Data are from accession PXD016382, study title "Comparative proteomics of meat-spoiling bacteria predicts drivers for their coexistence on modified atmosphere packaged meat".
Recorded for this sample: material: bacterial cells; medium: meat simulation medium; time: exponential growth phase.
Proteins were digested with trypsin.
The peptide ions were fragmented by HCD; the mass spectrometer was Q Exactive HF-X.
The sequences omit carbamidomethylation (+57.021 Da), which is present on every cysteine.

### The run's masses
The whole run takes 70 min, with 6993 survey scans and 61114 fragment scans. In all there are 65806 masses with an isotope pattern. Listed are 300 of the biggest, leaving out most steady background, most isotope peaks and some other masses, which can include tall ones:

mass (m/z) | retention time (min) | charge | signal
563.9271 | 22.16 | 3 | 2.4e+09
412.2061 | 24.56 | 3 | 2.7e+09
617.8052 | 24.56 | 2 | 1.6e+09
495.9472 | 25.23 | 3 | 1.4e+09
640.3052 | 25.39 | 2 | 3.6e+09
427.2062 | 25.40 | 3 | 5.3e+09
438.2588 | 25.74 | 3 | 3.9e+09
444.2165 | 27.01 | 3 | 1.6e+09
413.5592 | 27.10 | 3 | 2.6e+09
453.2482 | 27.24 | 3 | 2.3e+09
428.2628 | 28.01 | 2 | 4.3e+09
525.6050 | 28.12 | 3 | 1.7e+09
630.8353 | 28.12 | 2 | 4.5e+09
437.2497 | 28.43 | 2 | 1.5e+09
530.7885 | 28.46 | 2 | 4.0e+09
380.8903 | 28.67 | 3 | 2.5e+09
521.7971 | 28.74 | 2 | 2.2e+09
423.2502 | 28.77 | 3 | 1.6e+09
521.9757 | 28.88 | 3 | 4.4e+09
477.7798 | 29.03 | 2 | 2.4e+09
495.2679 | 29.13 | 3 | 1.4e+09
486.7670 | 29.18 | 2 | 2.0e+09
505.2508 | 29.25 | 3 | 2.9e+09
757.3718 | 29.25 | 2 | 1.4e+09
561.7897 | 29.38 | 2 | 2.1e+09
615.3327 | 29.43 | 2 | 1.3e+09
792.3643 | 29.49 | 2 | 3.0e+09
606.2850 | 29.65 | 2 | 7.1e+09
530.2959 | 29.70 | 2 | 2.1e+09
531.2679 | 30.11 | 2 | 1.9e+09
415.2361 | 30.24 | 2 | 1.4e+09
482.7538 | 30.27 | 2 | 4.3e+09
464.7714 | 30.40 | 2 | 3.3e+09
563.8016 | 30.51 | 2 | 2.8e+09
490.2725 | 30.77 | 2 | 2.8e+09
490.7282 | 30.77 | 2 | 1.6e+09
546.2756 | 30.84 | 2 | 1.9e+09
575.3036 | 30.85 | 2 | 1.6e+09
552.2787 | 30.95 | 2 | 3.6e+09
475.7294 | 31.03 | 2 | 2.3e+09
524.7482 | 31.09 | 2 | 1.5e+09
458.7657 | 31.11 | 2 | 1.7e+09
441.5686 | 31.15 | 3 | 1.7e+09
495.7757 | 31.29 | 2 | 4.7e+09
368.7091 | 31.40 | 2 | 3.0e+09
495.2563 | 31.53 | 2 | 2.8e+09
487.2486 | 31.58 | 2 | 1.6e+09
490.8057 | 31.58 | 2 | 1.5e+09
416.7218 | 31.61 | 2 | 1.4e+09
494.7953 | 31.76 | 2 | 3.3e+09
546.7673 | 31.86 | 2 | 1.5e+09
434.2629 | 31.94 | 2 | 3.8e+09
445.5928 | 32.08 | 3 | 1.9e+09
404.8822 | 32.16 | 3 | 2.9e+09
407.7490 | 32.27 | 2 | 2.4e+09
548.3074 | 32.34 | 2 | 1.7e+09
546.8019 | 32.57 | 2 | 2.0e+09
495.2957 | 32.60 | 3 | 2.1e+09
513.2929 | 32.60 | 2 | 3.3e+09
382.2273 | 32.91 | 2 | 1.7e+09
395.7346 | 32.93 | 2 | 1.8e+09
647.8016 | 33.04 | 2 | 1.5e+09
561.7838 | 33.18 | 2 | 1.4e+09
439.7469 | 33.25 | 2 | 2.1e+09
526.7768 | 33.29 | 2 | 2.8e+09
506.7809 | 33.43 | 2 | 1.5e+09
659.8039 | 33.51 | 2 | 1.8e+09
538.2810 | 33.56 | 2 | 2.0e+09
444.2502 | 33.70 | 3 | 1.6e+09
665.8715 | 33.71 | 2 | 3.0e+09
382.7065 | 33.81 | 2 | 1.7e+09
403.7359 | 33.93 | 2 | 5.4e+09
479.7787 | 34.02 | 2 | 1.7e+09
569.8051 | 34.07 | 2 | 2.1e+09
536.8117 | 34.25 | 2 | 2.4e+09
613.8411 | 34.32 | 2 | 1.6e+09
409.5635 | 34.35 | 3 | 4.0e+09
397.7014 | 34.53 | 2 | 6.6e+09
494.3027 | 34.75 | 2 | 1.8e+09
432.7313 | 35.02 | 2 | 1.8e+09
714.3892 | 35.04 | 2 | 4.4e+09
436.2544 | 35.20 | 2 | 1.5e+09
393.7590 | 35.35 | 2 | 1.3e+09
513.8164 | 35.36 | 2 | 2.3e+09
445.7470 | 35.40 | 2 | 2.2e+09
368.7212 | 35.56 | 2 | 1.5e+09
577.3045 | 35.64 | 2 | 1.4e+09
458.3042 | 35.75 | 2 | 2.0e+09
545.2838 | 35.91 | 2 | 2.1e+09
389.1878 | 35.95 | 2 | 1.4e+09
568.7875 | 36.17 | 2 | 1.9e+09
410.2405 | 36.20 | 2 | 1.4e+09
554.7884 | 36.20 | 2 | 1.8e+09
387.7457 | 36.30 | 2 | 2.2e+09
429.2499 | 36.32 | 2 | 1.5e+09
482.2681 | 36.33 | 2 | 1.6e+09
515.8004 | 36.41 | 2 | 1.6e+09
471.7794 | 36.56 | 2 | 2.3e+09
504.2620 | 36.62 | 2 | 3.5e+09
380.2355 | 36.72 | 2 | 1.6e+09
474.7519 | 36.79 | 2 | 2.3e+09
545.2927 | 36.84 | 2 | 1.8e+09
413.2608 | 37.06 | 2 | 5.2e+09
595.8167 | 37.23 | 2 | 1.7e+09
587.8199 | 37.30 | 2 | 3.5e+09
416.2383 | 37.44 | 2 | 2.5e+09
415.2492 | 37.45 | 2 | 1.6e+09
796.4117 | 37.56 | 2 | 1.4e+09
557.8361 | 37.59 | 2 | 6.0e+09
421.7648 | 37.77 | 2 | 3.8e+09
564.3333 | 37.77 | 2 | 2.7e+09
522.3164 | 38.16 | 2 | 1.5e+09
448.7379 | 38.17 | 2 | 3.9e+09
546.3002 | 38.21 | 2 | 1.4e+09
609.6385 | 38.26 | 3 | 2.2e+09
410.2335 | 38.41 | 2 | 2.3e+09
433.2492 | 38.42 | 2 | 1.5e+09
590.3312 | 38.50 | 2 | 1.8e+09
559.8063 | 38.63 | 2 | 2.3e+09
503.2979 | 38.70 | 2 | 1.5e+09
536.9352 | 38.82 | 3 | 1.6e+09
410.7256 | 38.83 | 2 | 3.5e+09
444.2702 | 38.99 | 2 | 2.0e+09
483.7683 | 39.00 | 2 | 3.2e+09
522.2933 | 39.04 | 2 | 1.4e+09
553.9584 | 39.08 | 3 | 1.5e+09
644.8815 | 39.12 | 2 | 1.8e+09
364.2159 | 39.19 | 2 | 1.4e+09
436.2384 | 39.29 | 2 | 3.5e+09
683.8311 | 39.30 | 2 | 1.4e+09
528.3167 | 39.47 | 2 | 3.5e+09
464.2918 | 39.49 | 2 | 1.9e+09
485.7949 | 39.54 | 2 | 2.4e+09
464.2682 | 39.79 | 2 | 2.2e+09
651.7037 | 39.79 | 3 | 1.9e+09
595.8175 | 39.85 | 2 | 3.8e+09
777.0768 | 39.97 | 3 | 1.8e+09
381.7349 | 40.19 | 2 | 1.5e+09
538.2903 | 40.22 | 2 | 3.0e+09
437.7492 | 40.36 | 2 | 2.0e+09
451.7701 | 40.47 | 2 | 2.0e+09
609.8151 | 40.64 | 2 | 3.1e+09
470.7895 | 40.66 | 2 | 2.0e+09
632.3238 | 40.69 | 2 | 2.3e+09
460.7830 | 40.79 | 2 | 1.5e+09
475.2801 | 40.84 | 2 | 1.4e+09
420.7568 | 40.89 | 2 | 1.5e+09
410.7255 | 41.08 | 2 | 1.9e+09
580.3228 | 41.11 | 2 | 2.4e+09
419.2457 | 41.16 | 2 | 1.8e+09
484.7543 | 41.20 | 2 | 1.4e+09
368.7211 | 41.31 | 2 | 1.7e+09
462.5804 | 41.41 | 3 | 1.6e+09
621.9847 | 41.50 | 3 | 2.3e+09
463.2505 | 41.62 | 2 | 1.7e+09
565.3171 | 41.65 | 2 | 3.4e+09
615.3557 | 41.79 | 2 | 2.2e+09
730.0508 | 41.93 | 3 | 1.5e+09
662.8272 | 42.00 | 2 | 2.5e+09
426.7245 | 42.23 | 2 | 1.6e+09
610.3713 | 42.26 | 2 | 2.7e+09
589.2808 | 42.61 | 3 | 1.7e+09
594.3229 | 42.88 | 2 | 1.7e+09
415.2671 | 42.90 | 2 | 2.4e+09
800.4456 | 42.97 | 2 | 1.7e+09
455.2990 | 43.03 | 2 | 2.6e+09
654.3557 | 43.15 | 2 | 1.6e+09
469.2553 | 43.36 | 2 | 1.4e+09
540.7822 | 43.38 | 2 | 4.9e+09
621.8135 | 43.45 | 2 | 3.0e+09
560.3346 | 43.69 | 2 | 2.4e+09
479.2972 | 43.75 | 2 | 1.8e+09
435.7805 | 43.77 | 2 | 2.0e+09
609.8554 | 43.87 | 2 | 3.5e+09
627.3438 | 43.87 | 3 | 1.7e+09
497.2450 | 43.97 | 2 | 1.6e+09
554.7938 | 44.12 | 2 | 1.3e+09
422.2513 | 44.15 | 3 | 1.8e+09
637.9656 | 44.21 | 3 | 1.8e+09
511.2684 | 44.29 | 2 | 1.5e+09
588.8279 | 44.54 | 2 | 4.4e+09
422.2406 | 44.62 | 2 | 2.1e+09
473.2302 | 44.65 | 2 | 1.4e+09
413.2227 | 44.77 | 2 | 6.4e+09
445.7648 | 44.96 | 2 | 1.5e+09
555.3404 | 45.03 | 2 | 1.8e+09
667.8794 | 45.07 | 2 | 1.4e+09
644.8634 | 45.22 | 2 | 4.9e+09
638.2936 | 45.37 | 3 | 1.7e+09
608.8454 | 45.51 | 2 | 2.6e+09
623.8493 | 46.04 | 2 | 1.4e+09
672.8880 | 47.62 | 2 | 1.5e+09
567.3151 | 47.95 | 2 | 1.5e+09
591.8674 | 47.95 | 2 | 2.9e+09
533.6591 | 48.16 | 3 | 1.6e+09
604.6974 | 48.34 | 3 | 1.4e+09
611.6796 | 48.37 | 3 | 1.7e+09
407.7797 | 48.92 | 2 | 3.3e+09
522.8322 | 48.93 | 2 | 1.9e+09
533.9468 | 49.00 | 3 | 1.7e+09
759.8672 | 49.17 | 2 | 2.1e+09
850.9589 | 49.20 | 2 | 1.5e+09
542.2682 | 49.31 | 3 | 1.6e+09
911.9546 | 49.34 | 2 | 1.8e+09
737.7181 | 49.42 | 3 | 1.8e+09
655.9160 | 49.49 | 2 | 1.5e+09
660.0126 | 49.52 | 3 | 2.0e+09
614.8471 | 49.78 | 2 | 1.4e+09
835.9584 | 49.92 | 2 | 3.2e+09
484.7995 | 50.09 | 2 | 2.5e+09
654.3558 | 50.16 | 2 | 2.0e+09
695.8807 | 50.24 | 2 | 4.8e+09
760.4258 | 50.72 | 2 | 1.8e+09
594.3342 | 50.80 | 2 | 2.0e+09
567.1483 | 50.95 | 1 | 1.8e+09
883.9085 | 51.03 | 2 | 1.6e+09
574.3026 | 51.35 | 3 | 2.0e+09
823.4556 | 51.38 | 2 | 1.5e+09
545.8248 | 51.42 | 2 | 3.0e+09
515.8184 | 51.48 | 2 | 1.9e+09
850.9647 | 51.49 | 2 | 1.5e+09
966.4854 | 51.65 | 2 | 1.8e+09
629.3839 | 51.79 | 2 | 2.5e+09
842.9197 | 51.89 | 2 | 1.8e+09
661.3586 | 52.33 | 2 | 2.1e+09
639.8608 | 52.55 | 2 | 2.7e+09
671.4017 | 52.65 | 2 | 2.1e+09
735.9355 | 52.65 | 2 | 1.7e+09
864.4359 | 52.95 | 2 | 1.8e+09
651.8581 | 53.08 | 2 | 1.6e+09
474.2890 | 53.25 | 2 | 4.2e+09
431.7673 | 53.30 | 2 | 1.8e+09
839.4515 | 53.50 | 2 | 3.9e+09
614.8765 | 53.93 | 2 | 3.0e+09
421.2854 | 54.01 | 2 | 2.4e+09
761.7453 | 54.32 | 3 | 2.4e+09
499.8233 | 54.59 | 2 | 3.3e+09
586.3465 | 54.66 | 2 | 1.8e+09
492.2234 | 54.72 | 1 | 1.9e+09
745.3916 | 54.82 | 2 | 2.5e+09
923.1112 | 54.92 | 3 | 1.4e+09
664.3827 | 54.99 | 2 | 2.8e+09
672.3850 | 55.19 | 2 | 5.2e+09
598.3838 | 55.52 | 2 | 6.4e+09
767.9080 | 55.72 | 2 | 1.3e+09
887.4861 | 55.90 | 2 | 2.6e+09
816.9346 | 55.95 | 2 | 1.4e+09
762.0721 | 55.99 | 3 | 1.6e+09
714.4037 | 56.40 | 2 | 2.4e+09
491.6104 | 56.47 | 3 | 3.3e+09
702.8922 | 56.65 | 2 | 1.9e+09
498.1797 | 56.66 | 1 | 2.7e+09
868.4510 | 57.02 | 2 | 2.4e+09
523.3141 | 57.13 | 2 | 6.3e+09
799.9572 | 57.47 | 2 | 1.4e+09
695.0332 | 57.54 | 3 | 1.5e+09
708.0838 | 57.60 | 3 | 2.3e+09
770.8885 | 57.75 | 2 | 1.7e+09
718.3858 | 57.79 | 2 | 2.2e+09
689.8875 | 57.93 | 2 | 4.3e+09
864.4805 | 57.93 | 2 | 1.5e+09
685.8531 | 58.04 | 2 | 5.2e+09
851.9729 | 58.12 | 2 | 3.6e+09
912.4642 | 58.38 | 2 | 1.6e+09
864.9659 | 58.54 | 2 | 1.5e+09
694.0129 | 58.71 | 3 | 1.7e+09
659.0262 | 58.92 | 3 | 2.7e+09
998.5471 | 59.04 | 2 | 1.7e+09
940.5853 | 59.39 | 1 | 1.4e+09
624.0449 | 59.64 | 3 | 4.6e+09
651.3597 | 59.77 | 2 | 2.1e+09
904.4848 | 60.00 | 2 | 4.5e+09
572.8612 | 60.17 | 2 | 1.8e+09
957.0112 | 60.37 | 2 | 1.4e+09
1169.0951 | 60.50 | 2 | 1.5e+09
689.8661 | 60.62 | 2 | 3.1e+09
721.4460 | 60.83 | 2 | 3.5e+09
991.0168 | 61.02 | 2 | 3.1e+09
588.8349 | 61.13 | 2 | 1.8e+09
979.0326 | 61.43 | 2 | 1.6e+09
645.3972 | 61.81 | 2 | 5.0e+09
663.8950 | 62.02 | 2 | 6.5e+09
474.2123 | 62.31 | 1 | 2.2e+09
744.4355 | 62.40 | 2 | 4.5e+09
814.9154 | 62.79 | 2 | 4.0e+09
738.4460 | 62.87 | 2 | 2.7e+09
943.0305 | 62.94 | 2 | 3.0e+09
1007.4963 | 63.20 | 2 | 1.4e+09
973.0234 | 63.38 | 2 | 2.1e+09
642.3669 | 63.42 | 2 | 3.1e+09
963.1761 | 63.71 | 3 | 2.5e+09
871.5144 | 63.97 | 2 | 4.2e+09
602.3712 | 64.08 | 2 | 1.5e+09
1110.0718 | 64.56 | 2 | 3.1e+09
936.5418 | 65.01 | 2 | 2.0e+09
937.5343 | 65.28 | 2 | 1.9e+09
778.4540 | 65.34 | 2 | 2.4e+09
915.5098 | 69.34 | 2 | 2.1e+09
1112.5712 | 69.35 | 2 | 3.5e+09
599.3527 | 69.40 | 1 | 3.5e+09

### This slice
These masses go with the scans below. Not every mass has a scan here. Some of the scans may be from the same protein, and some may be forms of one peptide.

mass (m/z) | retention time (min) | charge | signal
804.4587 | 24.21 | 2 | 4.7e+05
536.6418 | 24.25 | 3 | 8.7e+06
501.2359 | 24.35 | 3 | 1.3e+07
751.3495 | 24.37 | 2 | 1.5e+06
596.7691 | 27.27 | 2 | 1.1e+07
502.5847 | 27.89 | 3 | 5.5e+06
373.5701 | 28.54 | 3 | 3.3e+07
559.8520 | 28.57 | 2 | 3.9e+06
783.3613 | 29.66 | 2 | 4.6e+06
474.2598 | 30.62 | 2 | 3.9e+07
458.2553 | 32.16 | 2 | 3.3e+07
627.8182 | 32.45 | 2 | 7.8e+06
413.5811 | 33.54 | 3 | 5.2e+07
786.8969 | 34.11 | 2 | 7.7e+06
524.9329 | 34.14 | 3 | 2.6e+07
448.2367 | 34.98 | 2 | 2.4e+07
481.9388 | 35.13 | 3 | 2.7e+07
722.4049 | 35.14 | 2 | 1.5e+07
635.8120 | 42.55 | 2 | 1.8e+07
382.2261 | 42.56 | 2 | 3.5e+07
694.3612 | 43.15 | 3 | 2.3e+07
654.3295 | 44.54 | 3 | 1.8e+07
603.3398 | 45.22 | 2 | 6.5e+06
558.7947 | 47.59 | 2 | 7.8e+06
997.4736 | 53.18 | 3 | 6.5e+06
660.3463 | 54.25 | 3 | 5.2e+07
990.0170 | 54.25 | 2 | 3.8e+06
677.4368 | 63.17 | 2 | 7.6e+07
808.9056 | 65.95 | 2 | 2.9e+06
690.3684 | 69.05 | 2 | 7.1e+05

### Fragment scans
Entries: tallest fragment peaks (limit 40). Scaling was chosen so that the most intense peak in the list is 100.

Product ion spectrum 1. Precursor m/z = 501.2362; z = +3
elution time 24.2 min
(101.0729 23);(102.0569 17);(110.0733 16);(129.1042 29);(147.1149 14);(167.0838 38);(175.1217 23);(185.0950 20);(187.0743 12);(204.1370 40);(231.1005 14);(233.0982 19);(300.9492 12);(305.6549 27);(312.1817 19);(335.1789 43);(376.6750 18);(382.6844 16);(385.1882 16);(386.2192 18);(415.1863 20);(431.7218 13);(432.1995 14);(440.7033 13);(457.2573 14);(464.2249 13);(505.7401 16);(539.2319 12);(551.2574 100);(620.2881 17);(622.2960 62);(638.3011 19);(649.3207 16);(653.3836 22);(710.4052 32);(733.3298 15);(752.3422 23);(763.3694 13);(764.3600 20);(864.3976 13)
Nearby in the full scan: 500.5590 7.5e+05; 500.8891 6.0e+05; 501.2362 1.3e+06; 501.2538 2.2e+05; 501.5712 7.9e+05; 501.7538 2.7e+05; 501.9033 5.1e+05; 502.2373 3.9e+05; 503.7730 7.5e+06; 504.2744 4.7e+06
Peak labels: 147.1149 is y1 +K; 204.1370 is y2 +G; 335.1789 is y3 +M; 464.2249 is y4 +E; 551.2574 is y5 +S; 622.2960 is y6 +A; 864.3976 is y8 +NQ; 187.0743 is b2 +AD; 539.2319 is b5 +QHS; 638.3011 is b6 +V; 752.3422 is b7 +N; 376.6750 is b7 2+; 440.7033 is b8 2+ +Q; 129.1042 is y1-H2O; 733.3298 is y7-NH3; 620.2881 is b6-H2O; 101.0729 is imm Q; 102.0569 is imm E; 110.0733 is imm H
Ranking:
1) ADQHSVNQASEMGK: confident

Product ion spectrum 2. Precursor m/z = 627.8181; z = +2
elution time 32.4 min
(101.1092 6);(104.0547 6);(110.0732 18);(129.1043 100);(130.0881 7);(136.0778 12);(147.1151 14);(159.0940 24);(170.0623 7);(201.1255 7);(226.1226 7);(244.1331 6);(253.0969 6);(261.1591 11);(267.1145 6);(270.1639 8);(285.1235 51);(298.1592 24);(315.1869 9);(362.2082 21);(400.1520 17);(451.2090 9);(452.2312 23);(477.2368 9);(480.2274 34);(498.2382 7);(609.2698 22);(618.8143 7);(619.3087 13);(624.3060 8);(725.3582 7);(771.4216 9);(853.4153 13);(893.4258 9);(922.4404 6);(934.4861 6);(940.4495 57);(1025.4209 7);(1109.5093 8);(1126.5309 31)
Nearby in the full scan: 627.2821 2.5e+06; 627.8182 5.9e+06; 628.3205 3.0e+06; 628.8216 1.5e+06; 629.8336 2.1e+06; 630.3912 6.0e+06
Peak labels: 147.1151 is y1 +K; 261.1591 is y2 +N; 362.2082 is y3 +T; 477.2368 is y4 +D; 624.3060 is y5 +F; 725.3582 is y6 +T; 853.4153 is y8 +GA; 940.4495 is y9 +S; 1126.5309 is y10 +W; 315.1869 is b2 +KW; 893.4258 is b8; 129.1043 is y1-H2O; 130.0881 is y1-NH3; 244.1331 is y2-NH3; 922.4404 is y9-H2O; 1109.5093 is y10-NH3; 298.1592 is b2-NH3; 101.1092 is a1; 618.8143 is precursor-H2O 2+; 619.3087 is precursor-NH3 2+; 159.0940 is imm W
Ranking:
1) KWSGATFDTNK: confident

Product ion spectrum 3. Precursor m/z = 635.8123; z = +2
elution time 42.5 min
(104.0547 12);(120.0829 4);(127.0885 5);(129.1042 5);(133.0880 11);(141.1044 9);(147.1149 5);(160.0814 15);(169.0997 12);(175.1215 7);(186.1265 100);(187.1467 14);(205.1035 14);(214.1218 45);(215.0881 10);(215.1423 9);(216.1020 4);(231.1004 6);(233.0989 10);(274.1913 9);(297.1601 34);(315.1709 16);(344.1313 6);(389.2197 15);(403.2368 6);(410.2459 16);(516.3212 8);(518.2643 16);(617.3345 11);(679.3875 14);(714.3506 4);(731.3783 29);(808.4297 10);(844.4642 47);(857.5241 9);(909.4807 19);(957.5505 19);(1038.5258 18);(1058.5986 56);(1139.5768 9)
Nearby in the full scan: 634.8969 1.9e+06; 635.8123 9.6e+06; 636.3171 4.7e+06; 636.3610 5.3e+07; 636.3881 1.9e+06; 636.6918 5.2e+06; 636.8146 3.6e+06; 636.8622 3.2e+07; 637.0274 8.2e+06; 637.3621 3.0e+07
Peak labels: 175.1215 is y1 +R; 274.1913 is y2 +V; 403.2368 is y3 +E; 516.3212 is y4 +L; 679.3875 is y5 +Y; 808.4297 is y6 +E; 909.4807 is y7 +T; 1038.5258 is y8 +E; 1139.5768 is y9 +T; 233.0989 is b2 +MT; 215.0881 is b2-H2O; 344.1313 is b3-H2O; 205.1035 is a2; 104.0547 is imm M
Ranking:
1) MTETEYLEVR: confident
Apparently also in the isolation window: NVTILNVENQK, charge 2, m/z 636.36; its peaks: 147.1149 is y1; 214.1218 is b2; 315.1709 is b3; 389.2197 is y3; 518.2643 is y4; 617.3345 is y5; 731.3783 is y6; 844.4642 is y7; 957.5505 is y8; 1058.5986 is y9

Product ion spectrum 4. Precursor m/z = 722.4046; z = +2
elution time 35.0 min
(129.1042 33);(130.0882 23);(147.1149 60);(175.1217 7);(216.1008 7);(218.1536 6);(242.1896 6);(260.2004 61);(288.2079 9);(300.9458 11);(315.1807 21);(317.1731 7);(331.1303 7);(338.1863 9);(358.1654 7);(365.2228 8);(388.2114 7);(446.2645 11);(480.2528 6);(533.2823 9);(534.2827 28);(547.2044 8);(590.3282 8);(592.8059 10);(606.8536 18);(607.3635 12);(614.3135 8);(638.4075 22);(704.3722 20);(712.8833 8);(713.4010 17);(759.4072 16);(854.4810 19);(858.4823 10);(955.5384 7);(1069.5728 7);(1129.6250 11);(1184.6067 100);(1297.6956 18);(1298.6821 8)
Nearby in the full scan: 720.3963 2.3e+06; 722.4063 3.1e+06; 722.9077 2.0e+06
Peak labels: 147.1149 is y1 +K; 260.2004 is y2 +I; 590.3282 is y5 +TND; 1129.6250 is y10; 315.1807 is b3 +GTR; 638.4075 is b6 +PLI; 854.4810 is b8 +SE; 955.5384 is b9 +T; 1069.5728 is b10 +N; 1184.6067 is b11 +D; 592.8059 is b11 2+; 1297.6956 is b12 +I; 129.1042 is y1-H2O; 130.0882 is y1-NH3; 242.1896 is y2-H2O; 713.4010 is precursor-H2O 2+; 216.1008 is internal-TN; 331.1303 is internal-TND
Ranking:
1) GTRPLISETNDIK: confident

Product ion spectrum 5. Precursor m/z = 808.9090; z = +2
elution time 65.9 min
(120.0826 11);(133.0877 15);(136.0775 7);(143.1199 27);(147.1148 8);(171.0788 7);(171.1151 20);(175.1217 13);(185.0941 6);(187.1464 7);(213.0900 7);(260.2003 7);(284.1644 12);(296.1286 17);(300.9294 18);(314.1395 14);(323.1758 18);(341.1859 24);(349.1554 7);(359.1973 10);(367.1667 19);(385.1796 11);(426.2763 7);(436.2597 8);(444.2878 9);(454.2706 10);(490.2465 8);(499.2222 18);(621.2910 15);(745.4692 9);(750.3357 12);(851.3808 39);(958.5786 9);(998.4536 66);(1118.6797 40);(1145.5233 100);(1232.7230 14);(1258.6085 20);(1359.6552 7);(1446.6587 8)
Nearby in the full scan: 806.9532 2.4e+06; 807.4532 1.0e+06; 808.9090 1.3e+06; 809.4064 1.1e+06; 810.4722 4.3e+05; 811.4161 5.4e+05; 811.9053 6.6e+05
Peak labels: 175.1217 is y1 +R; 490.2465 is y3 +WE; 621.2910 is y4 +M; 750.3357 is y5 +E; 851.3808 is y6 +T; 998.4536 is y7 +F; 1145.5233 is y8 +F; 1258.6085 is y9 +L; 1359.6552 is y10 +T; 171.1151 is b2 +GL; 359.1973 is b4 +ST; 341.1859 is b4-H2O; 454.2706 is b5-H2O; 143.1199 is a2; 120.0826 is imm F
Ranking:
1) GLSTLFFTEMWER: probable

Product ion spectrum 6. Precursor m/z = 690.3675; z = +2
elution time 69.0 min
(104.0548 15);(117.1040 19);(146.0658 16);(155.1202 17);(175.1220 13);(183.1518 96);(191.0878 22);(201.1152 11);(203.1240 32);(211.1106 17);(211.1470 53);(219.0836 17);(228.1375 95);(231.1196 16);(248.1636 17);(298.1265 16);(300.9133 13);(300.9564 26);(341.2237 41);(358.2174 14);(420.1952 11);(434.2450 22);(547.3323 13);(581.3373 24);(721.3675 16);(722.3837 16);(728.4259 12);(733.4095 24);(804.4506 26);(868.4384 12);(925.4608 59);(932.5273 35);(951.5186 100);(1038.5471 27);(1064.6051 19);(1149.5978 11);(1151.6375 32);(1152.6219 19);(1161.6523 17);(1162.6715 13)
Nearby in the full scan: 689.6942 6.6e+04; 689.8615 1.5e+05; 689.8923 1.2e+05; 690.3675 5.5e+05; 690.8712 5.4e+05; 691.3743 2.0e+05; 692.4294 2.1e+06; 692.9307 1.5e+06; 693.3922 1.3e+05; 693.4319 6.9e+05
Peak labels: 248.1636 is y2 +TK; 434.2450 is y3 +W; 547.3323 is y4 +L; 733.4095 is y5 +W; 804.4506 is y6 +A; 951.5186 is y7 +F; 1064.6051 is y8 +I; 1161.6523 is y9 +P; 581.3373 is y9 2+; 219.0836 is b2 +MS; 298.1265 is b3-H2O; 191.0878 is a2; 358.2174 is internal-PIF; 728.4259 is internal-PIFAWL; 104.0548 is imm M
Ranking:
1) MSPIFAWLWTK: probable

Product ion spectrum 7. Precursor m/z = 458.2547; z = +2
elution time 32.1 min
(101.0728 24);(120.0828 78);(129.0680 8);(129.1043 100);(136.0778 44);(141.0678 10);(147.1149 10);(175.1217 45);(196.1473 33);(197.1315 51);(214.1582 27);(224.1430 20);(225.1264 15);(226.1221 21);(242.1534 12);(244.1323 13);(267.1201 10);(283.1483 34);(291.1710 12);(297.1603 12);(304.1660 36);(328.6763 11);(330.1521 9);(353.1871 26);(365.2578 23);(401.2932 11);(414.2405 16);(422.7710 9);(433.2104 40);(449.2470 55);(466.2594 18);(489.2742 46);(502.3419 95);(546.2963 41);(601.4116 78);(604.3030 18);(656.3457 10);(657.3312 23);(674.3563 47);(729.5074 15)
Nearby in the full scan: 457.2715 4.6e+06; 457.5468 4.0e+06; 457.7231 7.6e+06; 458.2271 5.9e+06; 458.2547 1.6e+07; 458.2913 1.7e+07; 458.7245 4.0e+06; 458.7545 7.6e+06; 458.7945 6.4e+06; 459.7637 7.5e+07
Peak labels: 175.1217 is y1 +R; 304.1660 is y2 +E; 433.2104 is y3 +E; 546.2963 is y4 +I; 674.3563 is y5 +Q; 242.1534 is b2 +QL; 656.3457 is y5-H2O; 657.3312 is y5-NH3; 328.6763 is y5-H2O 2+; 224.1430 is b2-H2O; 225.1264 is b2-NH3; 353.1871 is b3-NH3; 101.0728 is a1; 214.1582 is a2; 449.2470 is precursor-H2O 2+
Ranking:
1) QLQIEER: confident

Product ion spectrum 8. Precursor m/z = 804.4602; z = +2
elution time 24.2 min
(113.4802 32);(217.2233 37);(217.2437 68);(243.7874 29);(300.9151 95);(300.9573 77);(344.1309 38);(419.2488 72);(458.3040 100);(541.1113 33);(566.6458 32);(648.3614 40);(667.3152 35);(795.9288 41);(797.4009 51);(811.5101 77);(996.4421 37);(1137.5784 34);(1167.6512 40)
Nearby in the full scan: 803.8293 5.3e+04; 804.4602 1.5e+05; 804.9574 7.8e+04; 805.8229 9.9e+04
Peak labels: 458.3040 is y4; 811.5101 is y7 +PQK; 1167.6512 is y10 +NNQ; 648.3614 is y12 2+ +GA; 797.4009 is b8; 795.9288 is precursor-NH3 2+
Ranking:
1) IAQGANNQPQKPLTK: probable

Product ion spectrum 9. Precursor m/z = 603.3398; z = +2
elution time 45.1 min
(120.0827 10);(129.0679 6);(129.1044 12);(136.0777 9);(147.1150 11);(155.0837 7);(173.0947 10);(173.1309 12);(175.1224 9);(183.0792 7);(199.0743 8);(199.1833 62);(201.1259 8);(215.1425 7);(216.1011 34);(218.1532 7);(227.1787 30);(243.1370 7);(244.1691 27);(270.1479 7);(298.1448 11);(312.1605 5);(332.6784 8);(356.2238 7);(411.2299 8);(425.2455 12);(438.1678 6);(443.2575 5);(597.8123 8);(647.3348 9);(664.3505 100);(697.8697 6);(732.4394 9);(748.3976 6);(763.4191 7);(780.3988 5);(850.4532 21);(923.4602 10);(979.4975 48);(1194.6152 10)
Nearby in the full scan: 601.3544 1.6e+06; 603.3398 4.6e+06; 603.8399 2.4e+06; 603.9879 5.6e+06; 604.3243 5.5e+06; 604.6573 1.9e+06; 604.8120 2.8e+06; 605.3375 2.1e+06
Peak labels: 175.1224 is y1 +R; 664.3505 is y6; 332.6784 is y6 2+; 763.4191 is y7 +V; 850.4532 is y8 +S; 979.4975 is y9 +E; 227.1787 is b2 +LI; 356.2238 is b3 +E; 443.2575 is b4 +S; 425.2455 is b4-H2O; 199.1833 is a2; 215.1425 is internal-IE-CO; 243.1370 is internal-IE; 120.0827 is imm F
Ranking:
1) LIESVPFSSAR: confident

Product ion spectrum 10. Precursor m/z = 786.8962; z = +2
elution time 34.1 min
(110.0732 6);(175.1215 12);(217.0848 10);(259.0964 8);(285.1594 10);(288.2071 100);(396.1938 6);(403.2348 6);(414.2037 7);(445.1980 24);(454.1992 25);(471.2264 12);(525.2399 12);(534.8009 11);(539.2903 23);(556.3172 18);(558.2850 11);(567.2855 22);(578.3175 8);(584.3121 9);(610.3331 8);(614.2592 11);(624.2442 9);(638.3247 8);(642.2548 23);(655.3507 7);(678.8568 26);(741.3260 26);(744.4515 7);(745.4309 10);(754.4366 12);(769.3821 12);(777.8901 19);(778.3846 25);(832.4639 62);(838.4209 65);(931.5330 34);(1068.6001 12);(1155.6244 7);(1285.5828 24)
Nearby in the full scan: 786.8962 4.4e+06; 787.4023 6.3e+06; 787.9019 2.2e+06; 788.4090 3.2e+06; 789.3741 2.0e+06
Peak labels: 175.1215 is y1 +R; 288.2071 is y2 +L; 403.2348 is y3 +D; 745.4309 is y6 +TQL; 832.4639 is y7 +S; 931.5330 is y8 +V; 1068.6001 is y9 +H; 534.8009 is y9 2+; 1155.6244 is y10 +S; 578.3175 is y10 2+; 678.8568 is y12 2+ +SN; 217.0848 is b2 +SE; 642.2548 is b6; 741.3260 is b7 +V; 1285.5828 is b12; 624.2442 is b6-H2O; 614.2592 is a6; 777.8901 is precursor-H2O 2+; 778.3846 is precursor-NH3 2+; 110.0732 is imm H
Ranking:
1) SESNSHVSTQLDLR: confident

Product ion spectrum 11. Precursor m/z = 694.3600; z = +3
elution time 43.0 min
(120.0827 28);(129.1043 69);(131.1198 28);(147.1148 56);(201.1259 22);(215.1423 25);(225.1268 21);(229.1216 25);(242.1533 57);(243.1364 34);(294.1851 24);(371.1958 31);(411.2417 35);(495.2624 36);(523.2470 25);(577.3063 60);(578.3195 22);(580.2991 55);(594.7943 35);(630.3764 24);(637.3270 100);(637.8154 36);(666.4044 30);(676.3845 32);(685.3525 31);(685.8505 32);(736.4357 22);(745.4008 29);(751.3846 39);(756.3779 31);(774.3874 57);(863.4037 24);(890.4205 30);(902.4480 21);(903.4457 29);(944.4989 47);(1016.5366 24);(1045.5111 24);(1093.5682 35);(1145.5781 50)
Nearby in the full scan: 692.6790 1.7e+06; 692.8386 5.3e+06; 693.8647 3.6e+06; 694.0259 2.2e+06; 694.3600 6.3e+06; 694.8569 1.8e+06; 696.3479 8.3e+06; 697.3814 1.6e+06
Peak labels: 147.1148 is y1 +K; 294.1851 is y2 +F; 736.4357 is y6; 1093.5682 is y11; 577.3063 is b5; 745.4008 is b7 +PA; 129.1043 is y1-H2O; 120.0827 is imm F
Ranking:
1) KFETAPANQGGN(deam)GATIVEFK picked at isotope +1: likely
2) KFETAPAN(deam)QGGNGATIVEFK picked at isotope +1: unlikely

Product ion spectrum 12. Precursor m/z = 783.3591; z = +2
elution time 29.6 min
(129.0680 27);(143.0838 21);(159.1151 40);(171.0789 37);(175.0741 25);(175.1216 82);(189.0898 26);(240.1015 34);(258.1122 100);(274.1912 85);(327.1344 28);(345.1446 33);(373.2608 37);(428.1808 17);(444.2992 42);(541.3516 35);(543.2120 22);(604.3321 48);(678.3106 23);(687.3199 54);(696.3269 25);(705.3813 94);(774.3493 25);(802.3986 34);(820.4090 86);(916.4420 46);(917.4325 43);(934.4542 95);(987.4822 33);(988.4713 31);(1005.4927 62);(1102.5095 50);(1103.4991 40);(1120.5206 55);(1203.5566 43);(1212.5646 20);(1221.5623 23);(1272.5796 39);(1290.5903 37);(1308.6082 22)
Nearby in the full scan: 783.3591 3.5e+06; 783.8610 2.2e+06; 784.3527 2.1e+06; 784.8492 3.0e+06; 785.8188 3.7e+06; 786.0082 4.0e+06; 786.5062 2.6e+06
Peak labels: no ion series assigned
Ranking: no reliable match

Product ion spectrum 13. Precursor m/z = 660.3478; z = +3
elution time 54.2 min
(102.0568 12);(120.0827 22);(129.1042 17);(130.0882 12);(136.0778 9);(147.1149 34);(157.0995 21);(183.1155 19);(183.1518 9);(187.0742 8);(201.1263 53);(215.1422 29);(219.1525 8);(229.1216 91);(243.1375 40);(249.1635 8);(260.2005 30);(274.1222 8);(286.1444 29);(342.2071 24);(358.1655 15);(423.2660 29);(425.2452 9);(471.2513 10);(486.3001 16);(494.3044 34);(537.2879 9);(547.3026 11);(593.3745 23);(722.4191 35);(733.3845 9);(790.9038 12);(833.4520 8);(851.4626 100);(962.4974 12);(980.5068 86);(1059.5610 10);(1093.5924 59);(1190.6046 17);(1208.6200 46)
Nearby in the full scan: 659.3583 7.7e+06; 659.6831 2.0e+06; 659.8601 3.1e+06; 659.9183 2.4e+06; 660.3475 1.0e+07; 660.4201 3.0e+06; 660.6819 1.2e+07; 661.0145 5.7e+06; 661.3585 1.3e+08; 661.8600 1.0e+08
Peak labels: 147.1149 is y1 +K; 260.2005 is y2 +L; 486.3001 is y4 +PE; 1059.5610 is y9; 1190.6046 is y10 +M; 790.9038 is y14 2+; 157.0995 is b2 +VG; 286.1444 is b3 +E; 130.0882 is y1-NH3; 129.1042 is a2; 102.0568 is imm E; 120.0827 is imm F; 136.0778 is imm Y
Ranking:
1) VGEIGSFVMATTHYPELK: probable

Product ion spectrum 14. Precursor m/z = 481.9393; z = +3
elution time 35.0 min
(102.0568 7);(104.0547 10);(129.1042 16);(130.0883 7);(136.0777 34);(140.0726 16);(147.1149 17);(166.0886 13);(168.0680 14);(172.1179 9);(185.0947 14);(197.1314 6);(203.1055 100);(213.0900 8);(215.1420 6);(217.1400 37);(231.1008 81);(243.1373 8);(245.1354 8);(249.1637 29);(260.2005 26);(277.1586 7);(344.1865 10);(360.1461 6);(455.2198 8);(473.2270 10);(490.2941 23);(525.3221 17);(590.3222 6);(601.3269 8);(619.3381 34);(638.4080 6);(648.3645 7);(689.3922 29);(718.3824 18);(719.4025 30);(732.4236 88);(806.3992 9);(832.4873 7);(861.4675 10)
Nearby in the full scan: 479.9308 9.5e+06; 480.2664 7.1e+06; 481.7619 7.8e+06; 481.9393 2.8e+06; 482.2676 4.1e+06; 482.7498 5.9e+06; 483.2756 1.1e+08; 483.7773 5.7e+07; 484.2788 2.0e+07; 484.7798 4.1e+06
Same neutral mass as scan 4, at another charge and at about the same time. Recurring here: that scan's b6, y1, y2 and y5.
Peak labels: 147.1149 is y1 +K; 260.2005 is y2 +I; 590.3222 is y5 +TND; 806.3992 is y7 +SE; 525.3221 is b5; 638.4080 is b6 +I; 129.1042 is y1-H2O; 130.0883 is y1-NH3; 102.0568 is imm E
Ranking:
1) GTRPLISETNDIK: probable
Apparently also in the isolation window: TEIETELK, charge 2, m/z 481.76; its peaks: 231.1008 is b2; 344.1865 is b3; 473.2270 is b4; 490.2941 is y4; 619.3381 is y5; 732.4236 is y6; 861.4675 is y7

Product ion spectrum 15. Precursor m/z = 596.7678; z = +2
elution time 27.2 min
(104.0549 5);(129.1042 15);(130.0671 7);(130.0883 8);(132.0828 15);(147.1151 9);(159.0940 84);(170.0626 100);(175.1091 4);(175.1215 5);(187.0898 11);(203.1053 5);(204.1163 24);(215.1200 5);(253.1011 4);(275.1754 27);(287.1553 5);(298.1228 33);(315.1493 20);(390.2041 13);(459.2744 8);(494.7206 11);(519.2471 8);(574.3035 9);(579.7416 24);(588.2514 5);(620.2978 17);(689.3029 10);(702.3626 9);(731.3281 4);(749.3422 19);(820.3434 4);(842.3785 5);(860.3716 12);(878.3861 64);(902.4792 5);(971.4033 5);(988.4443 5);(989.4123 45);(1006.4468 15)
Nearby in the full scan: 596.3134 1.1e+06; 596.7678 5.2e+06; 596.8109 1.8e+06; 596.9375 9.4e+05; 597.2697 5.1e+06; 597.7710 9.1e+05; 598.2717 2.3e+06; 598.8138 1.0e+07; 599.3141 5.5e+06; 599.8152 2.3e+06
Peak labels: 147.1151 is y1 +K; 275.1754 is y3 +GA; 390.2041 is y4 +D; 519.2471 is y5 +E; 620.2978 is y6 +T; 749.3422 is y7 +E; 878.3861 is y8 +E; 1006.4468 is y9 +Q; 315.1493 is b2 +WQ; 129.1042 is y1-H2O; 130.0883 is y1-NH3; 731.3281 is y7-H2O; 860.3716 is y8-H2O; 988.4443 is y9-H2O; 989.4123 is y9-NH3; 494.7206 is y9-H2O 2+; 298.1228 is b2-NH3; 287.1553 is a2; 588.2514 is precursor-NH3 2+; 159.0940 is imm W
Ranking:
1) WQEETEDGAK: confident

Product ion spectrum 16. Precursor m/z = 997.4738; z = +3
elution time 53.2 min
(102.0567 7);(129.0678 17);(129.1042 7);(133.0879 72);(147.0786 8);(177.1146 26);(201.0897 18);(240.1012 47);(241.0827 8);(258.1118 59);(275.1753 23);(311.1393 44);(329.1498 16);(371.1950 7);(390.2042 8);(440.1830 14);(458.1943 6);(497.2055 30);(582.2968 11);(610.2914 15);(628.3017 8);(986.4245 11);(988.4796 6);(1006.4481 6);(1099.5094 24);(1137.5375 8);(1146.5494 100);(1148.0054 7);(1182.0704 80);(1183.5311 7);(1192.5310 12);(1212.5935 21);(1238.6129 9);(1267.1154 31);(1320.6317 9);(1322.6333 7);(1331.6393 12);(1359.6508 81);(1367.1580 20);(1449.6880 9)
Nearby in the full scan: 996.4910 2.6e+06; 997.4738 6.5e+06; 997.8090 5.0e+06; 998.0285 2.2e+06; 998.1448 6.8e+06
Compared with scan 15, this peptide measures about 1797.88 Da heavier. The peaks in common include scan 15's y3, y4 and y9.
Peak labels: 275.1753 is y3 +GAK; 390.2042 is y4 +D; 1006.4481 is y9; 1192.5310 is y10 +W; 1320.6317 is y11 +K; 1146.5494 is y20 2+; 1182.0704 is y21 2+ +A; 1238.6129 is y22 2+ +I; 1267.1154 is y23 2+ +G; 1331.6393 is y24 2+ +E; 1367.1580 is y25 2+ +A; 258.1118 is b2 +EQ; 329.1498 is b3 +A; 458.1943 is b4 +E; 628.3017 is b6 +GI; 129.1042 is y1-H2O; 1137.5375 is y20-H2O 2+; 1322.6333 is y24-H2O 2+; 240.1012 is b2-H2O; 241.0827 is b2-NH3; 311.1393 is b3-H2O; 440.1830 is b4-H2O; 497.2055 is b5-H2O; 610.2914 is b6-H2O; 102.0567 is a1; 129.0678 is internal-GA; 201.0897 is internal-AE; 371.1950 is internal-AEGI
Ranking:
1) EQAEGIAPSTSIEEVEKWQEETEDGAK: probable

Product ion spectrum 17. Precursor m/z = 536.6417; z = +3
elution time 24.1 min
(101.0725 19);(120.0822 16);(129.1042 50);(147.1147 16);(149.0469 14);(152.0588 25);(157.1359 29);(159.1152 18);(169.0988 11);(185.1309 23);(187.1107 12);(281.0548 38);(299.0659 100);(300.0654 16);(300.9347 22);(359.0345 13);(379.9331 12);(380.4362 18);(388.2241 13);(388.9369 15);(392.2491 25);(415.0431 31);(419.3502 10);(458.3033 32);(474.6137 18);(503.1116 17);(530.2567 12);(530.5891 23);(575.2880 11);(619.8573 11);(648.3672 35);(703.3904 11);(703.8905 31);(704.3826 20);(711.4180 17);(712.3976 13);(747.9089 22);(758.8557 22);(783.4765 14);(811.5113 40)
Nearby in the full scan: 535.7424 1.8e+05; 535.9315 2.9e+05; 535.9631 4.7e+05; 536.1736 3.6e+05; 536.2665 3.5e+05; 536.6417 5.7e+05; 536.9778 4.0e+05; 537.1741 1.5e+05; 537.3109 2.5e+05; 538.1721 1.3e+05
Same neutral mass as scan 8, in a different charge state and at about the same time. The peaks in common include scan 8's y4, y7 and y12 2+.
Peak labels: 147.1147 is y1 +K; 458.3033 is y4 +PLT; 811.5113 is y7 +PQK; 619.8573 is y11 2+; 648.3672 is y12 2+ +G; 712.3976 is y13 2+ +Q; 747.9089 is y14 2+ +A; 185.1309 is b2 +IA; 129.1042 is y1-H2O; 703.3904 is y13-H2O 2+; 703.8905 is y13-NH3 2+; 157.1359 is a2; 101.0725 is imm Q
Ranking:
1) IAQGANNQPQKPLTK: confident

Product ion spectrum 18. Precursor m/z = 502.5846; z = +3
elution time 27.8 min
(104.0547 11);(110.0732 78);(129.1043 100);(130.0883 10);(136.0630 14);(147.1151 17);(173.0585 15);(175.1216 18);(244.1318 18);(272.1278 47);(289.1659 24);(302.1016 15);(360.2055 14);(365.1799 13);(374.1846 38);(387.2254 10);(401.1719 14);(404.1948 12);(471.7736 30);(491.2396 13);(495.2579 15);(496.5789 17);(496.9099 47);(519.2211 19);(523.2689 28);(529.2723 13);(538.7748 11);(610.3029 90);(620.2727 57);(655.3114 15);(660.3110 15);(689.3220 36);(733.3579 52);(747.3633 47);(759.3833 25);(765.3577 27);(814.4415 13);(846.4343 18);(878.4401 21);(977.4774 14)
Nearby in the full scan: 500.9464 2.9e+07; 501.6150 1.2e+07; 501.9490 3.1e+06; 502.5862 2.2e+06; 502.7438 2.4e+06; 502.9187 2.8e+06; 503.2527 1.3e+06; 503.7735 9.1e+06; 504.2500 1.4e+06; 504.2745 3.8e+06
Peak labels: 175.1216 is y1 +R; 360.2055 is y3 +GQ; 523.2689 is y4 +Y; 610.3029 is y5 +S; 747.3633 is y6 +H; 374.1846 is y6 2+; 846.4343 is y7 +V; 977.4774 is y8 +M; 538.7748 is y9 2+ +V; 689.3220 is y12 2+ +GDE; 529.2723 is b5; 660.3110 is b6 +M; 759.3833 is b7 +V; 365.1799 is y6-H2O 2+; 878.4401 is b8-H2O; 496.5789 is precursor-H2O 3+; 496.9099 is precursor-NH3 3+; 173.0585 is internal-GD; 302.1016 is internal-GDE; 401.1719 is internal-GDEV; 104.0547 is imm M; 110.0732 is imm H
Ranking:
1) KGDEVMVHSYGQR: confident

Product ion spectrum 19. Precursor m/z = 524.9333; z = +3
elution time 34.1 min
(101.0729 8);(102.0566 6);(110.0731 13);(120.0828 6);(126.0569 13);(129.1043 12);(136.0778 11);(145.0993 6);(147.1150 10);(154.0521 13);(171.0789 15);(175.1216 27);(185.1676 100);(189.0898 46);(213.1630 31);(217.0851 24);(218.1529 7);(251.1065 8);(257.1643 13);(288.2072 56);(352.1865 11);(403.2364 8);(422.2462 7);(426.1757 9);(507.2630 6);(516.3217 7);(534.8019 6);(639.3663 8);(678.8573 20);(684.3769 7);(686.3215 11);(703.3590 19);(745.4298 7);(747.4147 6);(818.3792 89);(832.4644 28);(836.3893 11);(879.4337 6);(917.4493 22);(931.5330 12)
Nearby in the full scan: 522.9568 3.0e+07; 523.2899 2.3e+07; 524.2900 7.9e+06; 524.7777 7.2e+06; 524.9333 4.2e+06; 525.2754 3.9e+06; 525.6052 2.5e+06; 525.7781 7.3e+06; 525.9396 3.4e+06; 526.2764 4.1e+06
The same neutral mass as scan 10, in a different charge state and at about the same time. Shared peaks include that scan's y1, y2, y3, y6, y7, y8, y9 2+ and y12 2+.
Peak labels: 175.1216 is y1 +R; 288.2072 is y2 +L; 403.2364 is y3 +D; 516.3217 is y4 +L; 745.4298 is y6 +TQ; 832.4644 is y7 +S; 931.5330 is y8 +V; 534.8019 is y9 2+ +H; 678.8573 is y12 2+ +SNS; 217.0851 is b2 +SE; 189.0898 is a2; 101.0729 is imm Q; 102.0566 is imm E; 110.0731 is imm H
Ranking:
1) SESNSHVSTQLDLR: confident

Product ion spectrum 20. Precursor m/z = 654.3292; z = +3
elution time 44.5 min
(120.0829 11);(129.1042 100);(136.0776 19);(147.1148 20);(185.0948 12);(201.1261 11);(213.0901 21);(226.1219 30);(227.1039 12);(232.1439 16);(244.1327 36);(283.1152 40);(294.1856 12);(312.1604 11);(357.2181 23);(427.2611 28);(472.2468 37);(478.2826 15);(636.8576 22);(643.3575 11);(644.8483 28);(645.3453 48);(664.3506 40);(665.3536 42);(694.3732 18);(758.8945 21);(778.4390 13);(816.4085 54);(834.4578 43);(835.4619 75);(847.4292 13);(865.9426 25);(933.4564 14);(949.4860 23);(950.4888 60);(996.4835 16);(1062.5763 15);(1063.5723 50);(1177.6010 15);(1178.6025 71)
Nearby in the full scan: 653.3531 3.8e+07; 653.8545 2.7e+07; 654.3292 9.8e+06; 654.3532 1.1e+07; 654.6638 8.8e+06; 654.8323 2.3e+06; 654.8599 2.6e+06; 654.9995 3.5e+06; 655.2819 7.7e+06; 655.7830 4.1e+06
Peak labels: 147.1148 is y1 +K; 847.4292 is y8; 636.8576 is y12 2+; 694.3732 is y13 2+ +D; 758.8945 is y14 2+ +E; 816.4085 is y15 2+ +D; 865.9426 is y16 2+ +V; 129.1042 is y1-H2O; 472.2468 is y9-NH3 2+; 213.0901 is b2-H2O; 312.1604 is b3-H2O
Ranking:
1) ETVDEDGRVLDDASQALK: probable
Apparently also in the isolation window: KDIDGLGEFVGR, charge 2, m/z 653.35; its peaks: 232.1439 is y2; 244.1327 is b2; 357.2181 is b3; 478.2826 is y4; 664.3506 is y6; 834.4578 is y8; 949.4860 is y9; 1062.5763 is y10; 1177.6010 is y11

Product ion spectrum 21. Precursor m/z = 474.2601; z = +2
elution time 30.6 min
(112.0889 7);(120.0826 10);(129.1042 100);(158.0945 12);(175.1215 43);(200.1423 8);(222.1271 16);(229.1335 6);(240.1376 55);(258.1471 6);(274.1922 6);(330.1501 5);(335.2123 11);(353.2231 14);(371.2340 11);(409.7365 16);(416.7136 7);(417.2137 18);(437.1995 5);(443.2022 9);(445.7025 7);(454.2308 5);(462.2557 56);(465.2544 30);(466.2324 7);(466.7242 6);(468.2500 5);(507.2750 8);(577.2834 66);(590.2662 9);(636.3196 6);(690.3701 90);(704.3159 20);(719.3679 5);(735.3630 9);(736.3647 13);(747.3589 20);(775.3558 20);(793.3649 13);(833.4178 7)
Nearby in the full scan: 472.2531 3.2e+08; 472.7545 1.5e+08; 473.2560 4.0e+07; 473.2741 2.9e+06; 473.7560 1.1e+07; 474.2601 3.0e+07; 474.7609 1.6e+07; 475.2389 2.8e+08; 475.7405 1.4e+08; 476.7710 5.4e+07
Peak labels: 175.1215 is y1 +R; 274.1922 is y2 +V; 462.2557 is y4 +GM; 577.2834 is y5 +D; 690.3701 is y6 +L; 409.7365 is y7 2+ +K; 258.1471 is b2 +EK; 371.2340 is b3 +L; 158.0945 is y1-NH3; 240.1376 is b2-H2O; 353.2231 is b3-H2O; 468.2500 is b4-H2O; 465.2544 is precursor-H2O 2+; 112.0889 is imm R-NH3
Ranking:
1) EKLDGMVR: confident

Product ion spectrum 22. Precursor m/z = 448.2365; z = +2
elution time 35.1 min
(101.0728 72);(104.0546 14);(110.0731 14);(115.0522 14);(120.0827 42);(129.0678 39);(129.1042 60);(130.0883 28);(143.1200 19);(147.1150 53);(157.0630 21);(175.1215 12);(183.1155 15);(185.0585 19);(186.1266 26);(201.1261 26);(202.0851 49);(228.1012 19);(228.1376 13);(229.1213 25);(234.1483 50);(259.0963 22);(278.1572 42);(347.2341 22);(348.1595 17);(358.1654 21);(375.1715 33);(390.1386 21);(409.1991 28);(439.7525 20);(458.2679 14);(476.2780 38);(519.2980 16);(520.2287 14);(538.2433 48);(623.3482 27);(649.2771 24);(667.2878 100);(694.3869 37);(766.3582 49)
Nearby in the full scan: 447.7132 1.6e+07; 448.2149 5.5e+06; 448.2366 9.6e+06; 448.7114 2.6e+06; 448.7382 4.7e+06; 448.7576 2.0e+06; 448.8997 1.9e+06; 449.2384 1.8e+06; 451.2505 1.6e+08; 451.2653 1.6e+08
Peak labels: 147.1150 is y1 +K; 234.1483 is y2 +S; 347.2341 is y3 +I; 476.2780 is y4 +E; 623.3482 is y5 +F; 694.3869 is y6 +A; 202.0851 is b2 +SN; 129.1042 is y1-H2O; 130.0883 is y1-NH3; 458.2679 is y4-H2O; 185.0585 is b2-NH3; 348.1595 is internal-AFE; 120.0827 is imm F
Ranking:
1) SNAFEISK: confident
Apparently also in the isolation window: GAVEEMMK, charge 2, m/z 447.71; its peaks: 129.0678 is b2; 228.1376 is b3; 278.1572 is y2; 409.1991 is y3; 538.2433 is y4; 667.2878 is y5; 766.3582 is y6

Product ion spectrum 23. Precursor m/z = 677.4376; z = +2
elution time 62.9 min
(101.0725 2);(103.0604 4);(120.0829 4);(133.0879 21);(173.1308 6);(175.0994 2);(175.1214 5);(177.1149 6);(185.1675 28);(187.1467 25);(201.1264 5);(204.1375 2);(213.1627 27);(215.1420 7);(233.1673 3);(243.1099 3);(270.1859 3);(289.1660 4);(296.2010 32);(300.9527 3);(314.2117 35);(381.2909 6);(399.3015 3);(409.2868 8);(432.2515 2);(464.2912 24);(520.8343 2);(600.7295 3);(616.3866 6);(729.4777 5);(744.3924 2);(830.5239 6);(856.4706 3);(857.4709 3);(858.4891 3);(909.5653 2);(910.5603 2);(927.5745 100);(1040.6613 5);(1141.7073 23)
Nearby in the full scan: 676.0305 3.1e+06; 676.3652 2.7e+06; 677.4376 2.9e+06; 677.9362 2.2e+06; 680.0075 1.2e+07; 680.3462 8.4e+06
Peak labels: 175.1214 is y1 +R; 616.3866 is y5; 729.4777 is y6 +L; 830.5239 is y7 +T; 927.5745 is y8 +P; 464.2912 is y8 2+; 1040.6613 is y9 +L; 520.8343 is y9 2+; 1141.7073 is y10 +T; 213.1627 is b2 +LV; 314.2117 is b3 +T; 909.5653 is y8-H2O; 296.2010 is b3-H2O; 409.2868 is b4-H2O; 185.1675 is a2; 173.1308 is internal-VT-CO; 187.1467 is internal-TL-CO; 201.1264 is internal-VT; 215.1420 is internal-TL; 101.0725 is imm Q
Ranking:
1) LVTLPTLSQLIR: confident

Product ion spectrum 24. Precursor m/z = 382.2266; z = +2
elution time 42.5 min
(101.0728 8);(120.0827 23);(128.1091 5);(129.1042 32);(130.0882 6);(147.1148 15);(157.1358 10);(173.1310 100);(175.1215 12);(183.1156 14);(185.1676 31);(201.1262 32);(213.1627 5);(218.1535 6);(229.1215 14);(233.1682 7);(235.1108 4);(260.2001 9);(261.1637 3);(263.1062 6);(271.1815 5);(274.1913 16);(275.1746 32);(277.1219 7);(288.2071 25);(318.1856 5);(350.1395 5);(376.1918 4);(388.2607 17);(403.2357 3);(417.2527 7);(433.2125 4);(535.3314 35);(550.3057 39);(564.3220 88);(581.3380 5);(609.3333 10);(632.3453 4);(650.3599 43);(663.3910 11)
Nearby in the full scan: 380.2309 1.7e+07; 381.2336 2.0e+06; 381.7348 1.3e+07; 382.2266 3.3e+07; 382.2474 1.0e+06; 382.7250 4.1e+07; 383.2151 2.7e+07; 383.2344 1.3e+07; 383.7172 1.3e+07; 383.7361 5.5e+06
Peak labels: 147.1148 is y1 +K; 218.1535 is y2 +A; 275.1746 is y3 +G; 388.2607 is y4 +I; 535.3314 is y5 +F; 650.3599 is y6 +D; 229.1215 is b2 +LD; 376.1918 is b3 +F; 129.1042 is y1-H2O; 130.0882 is y1-NH3; 632.3453 is y6-H2O; 201.1262 is a2; 318.1856 is internal-FIG; 433.2125 is internal-DFIG; 120.0827 is imm F
Ranking:
1) LDFIGAK: confident

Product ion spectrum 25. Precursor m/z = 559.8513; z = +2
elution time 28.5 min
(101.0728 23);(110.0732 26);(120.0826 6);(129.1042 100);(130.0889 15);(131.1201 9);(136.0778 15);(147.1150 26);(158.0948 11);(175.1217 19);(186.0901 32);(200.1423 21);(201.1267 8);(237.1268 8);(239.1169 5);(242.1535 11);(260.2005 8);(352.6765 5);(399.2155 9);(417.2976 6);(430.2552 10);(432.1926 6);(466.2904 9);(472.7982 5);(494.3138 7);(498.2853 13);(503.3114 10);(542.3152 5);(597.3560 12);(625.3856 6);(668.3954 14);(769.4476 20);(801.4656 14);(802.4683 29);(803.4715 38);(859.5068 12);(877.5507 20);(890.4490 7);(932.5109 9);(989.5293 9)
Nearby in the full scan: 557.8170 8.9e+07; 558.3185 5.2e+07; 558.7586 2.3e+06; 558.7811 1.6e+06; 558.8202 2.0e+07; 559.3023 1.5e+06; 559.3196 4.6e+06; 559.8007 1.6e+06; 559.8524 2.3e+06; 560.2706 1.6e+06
Peak labels: 147.1150 is y1 +K; 260.2005 is y2 +L; 494.3138 is y4 +PH; 877.5507 is y7 +NIR; 503.3114 is y8 2+ +Q; 242.1535 is b2 +LQ; 625.3856 is b5 +NIR; 859.5068 is b7 +PH; 430.2552 is b7 2+; 129.1042 is y1-H2O; 130.0889 is y1-NH3; 101.0728 is imm Q; 110.0732 is imm H
Ranking:
1) LQNIRPHLK: confident

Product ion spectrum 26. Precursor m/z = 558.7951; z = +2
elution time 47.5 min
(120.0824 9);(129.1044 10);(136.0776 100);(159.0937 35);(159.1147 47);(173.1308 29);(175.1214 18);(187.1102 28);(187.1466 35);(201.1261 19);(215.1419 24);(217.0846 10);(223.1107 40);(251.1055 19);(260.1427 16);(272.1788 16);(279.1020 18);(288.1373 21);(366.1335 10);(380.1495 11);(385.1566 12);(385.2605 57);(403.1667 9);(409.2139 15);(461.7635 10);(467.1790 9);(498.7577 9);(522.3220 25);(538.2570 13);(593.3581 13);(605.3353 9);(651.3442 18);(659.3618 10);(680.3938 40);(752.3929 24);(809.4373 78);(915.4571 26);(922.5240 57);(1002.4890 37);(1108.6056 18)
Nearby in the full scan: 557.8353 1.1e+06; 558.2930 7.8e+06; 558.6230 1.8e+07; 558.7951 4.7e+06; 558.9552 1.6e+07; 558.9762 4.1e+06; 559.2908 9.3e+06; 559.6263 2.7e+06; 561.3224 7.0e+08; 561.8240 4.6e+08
Peak labels: 409.2139 is y3 +FDK; 538.2570 is y4 +E; 651.3442 is y5 +L; 752.3929 is y6 +T; 915.4571 is y7 +Y; 1002.4890 is y8 +S; 201.1261 is b2 +IS; 129.1044 is y1-H2O; 173.1308 is a2; 120.0824 is imm F; 136.0776 is imm Y
Ranking:
1) ISYTLEFDK picked at isotope +1: confident

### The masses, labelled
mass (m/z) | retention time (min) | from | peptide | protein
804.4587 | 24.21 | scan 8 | IAQGANNQPQKPLTK | HAD-IC family P-type ATPase (A0AAW8RG08)
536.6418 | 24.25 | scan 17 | IAQGANNQPQKPLTK | HAD-IC family P-type ATPase (A0AAW8RG08)
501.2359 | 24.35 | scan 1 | ADQHSVNQASEMGK | HAD-IC family P-type ATPase (A0AAW8RG08)
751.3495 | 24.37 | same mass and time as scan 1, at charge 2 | ADQHSVNQASEMGK | HAD-IC family P-type ATPase (A0AAW8RG08)
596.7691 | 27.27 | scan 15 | WQEETEDGAK | mutS2
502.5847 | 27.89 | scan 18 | KGDEVMVHSYGQR | mutS2
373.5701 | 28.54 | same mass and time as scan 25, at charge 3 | LQNIRPHLK | mutS2
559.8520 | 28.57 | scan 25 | LQNIRPHLK | mutS2
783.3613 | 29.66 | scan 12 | unknown | -
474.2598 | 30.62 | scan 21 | EKLDGMVR | mutS2
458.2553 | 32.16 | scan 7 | QLQIEER | mutS2
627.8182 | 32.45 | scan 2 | KWSGATFDTNK | HAD-IC family P-type ATPase (A0AAW8RG08)
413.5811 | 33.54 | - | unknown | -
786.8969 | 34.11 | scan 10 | SESNSHVSTQLDLR | mutS2
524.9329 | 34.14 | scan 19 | SESNSHVSTQLDLR | mutS2
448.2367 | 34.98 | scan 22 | SNAFEISK | mutS2
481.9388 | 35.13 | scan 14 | GTRPLISETNDIK | mutS2
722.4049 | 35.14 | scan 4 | GTRPLISETNDIK | mutS2
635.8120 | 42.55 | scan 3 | MTETEYLEVR | mutS2
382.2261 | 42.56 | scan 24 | LDFIGAK | mutS2
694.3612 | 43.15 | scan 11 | KFETAPANQGGN(deam)GATIVEFK picked at isotope +1 (uncertain) | mutS2
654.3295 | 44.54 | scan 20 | ETVDEDGRVLDDASQALK | mutS2
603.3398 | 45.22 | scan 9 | LIESVPFSSAR | a variant or close relative of HAD-IC family P-type ATPase (A0AAW8RG08)
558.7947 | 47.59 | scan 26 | ISYTLEFDK picked at isotope +1 | mutS2
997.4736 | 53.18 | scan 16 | EQAEGIAPSTSIEEVEKWQEETEDGAK | mutS2
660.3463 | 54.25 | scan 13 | VGEIGSFVMATTHYPELK | mutS2
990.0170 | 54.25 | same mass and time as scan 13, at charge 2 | VGEIGSFVMATTHYPELK | mutS2
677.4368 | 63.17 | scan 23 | LVTLPTLSQLIR | mutS2
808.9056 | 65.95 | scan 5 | GLSTLFFTEMWER | Di-/tripeptide transporter (A0AAW8R913)
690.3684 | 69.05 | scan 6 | MSPIFAWLWTK | Di-/tripeptide transporter (A0AAW8R913)

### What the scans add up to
- Scans 1, 2, 8, 9 and 17: 4 peptides of HAD-IC family P-type ATPase (MX635_11990, A0AAW8RG08) or of its close relatives.
- Scans 3, 4, 7, 10, 11, 13, 14, 15, 16, 18, 19, 20, 21, 22, 23, 24, 25 and 26: 16 peptides of Endonuclease MutS2 (mutS2, A0A7Z8CYL2). These scans cover residues 5-13, 29-55, 68-76, 126-155, 170-177, 238-244, 275-281, 290-302, 436-453, 488-495, 531-540, 644-656, 703-716 and 769-788 of its 788 residues.
- Scans 5 and 6: 2 peptides of Di-/tripeptide transporter (MX635_05440, A0AAW8R913). These scans cover residues 13-25 and 338-348 of its 486 residues.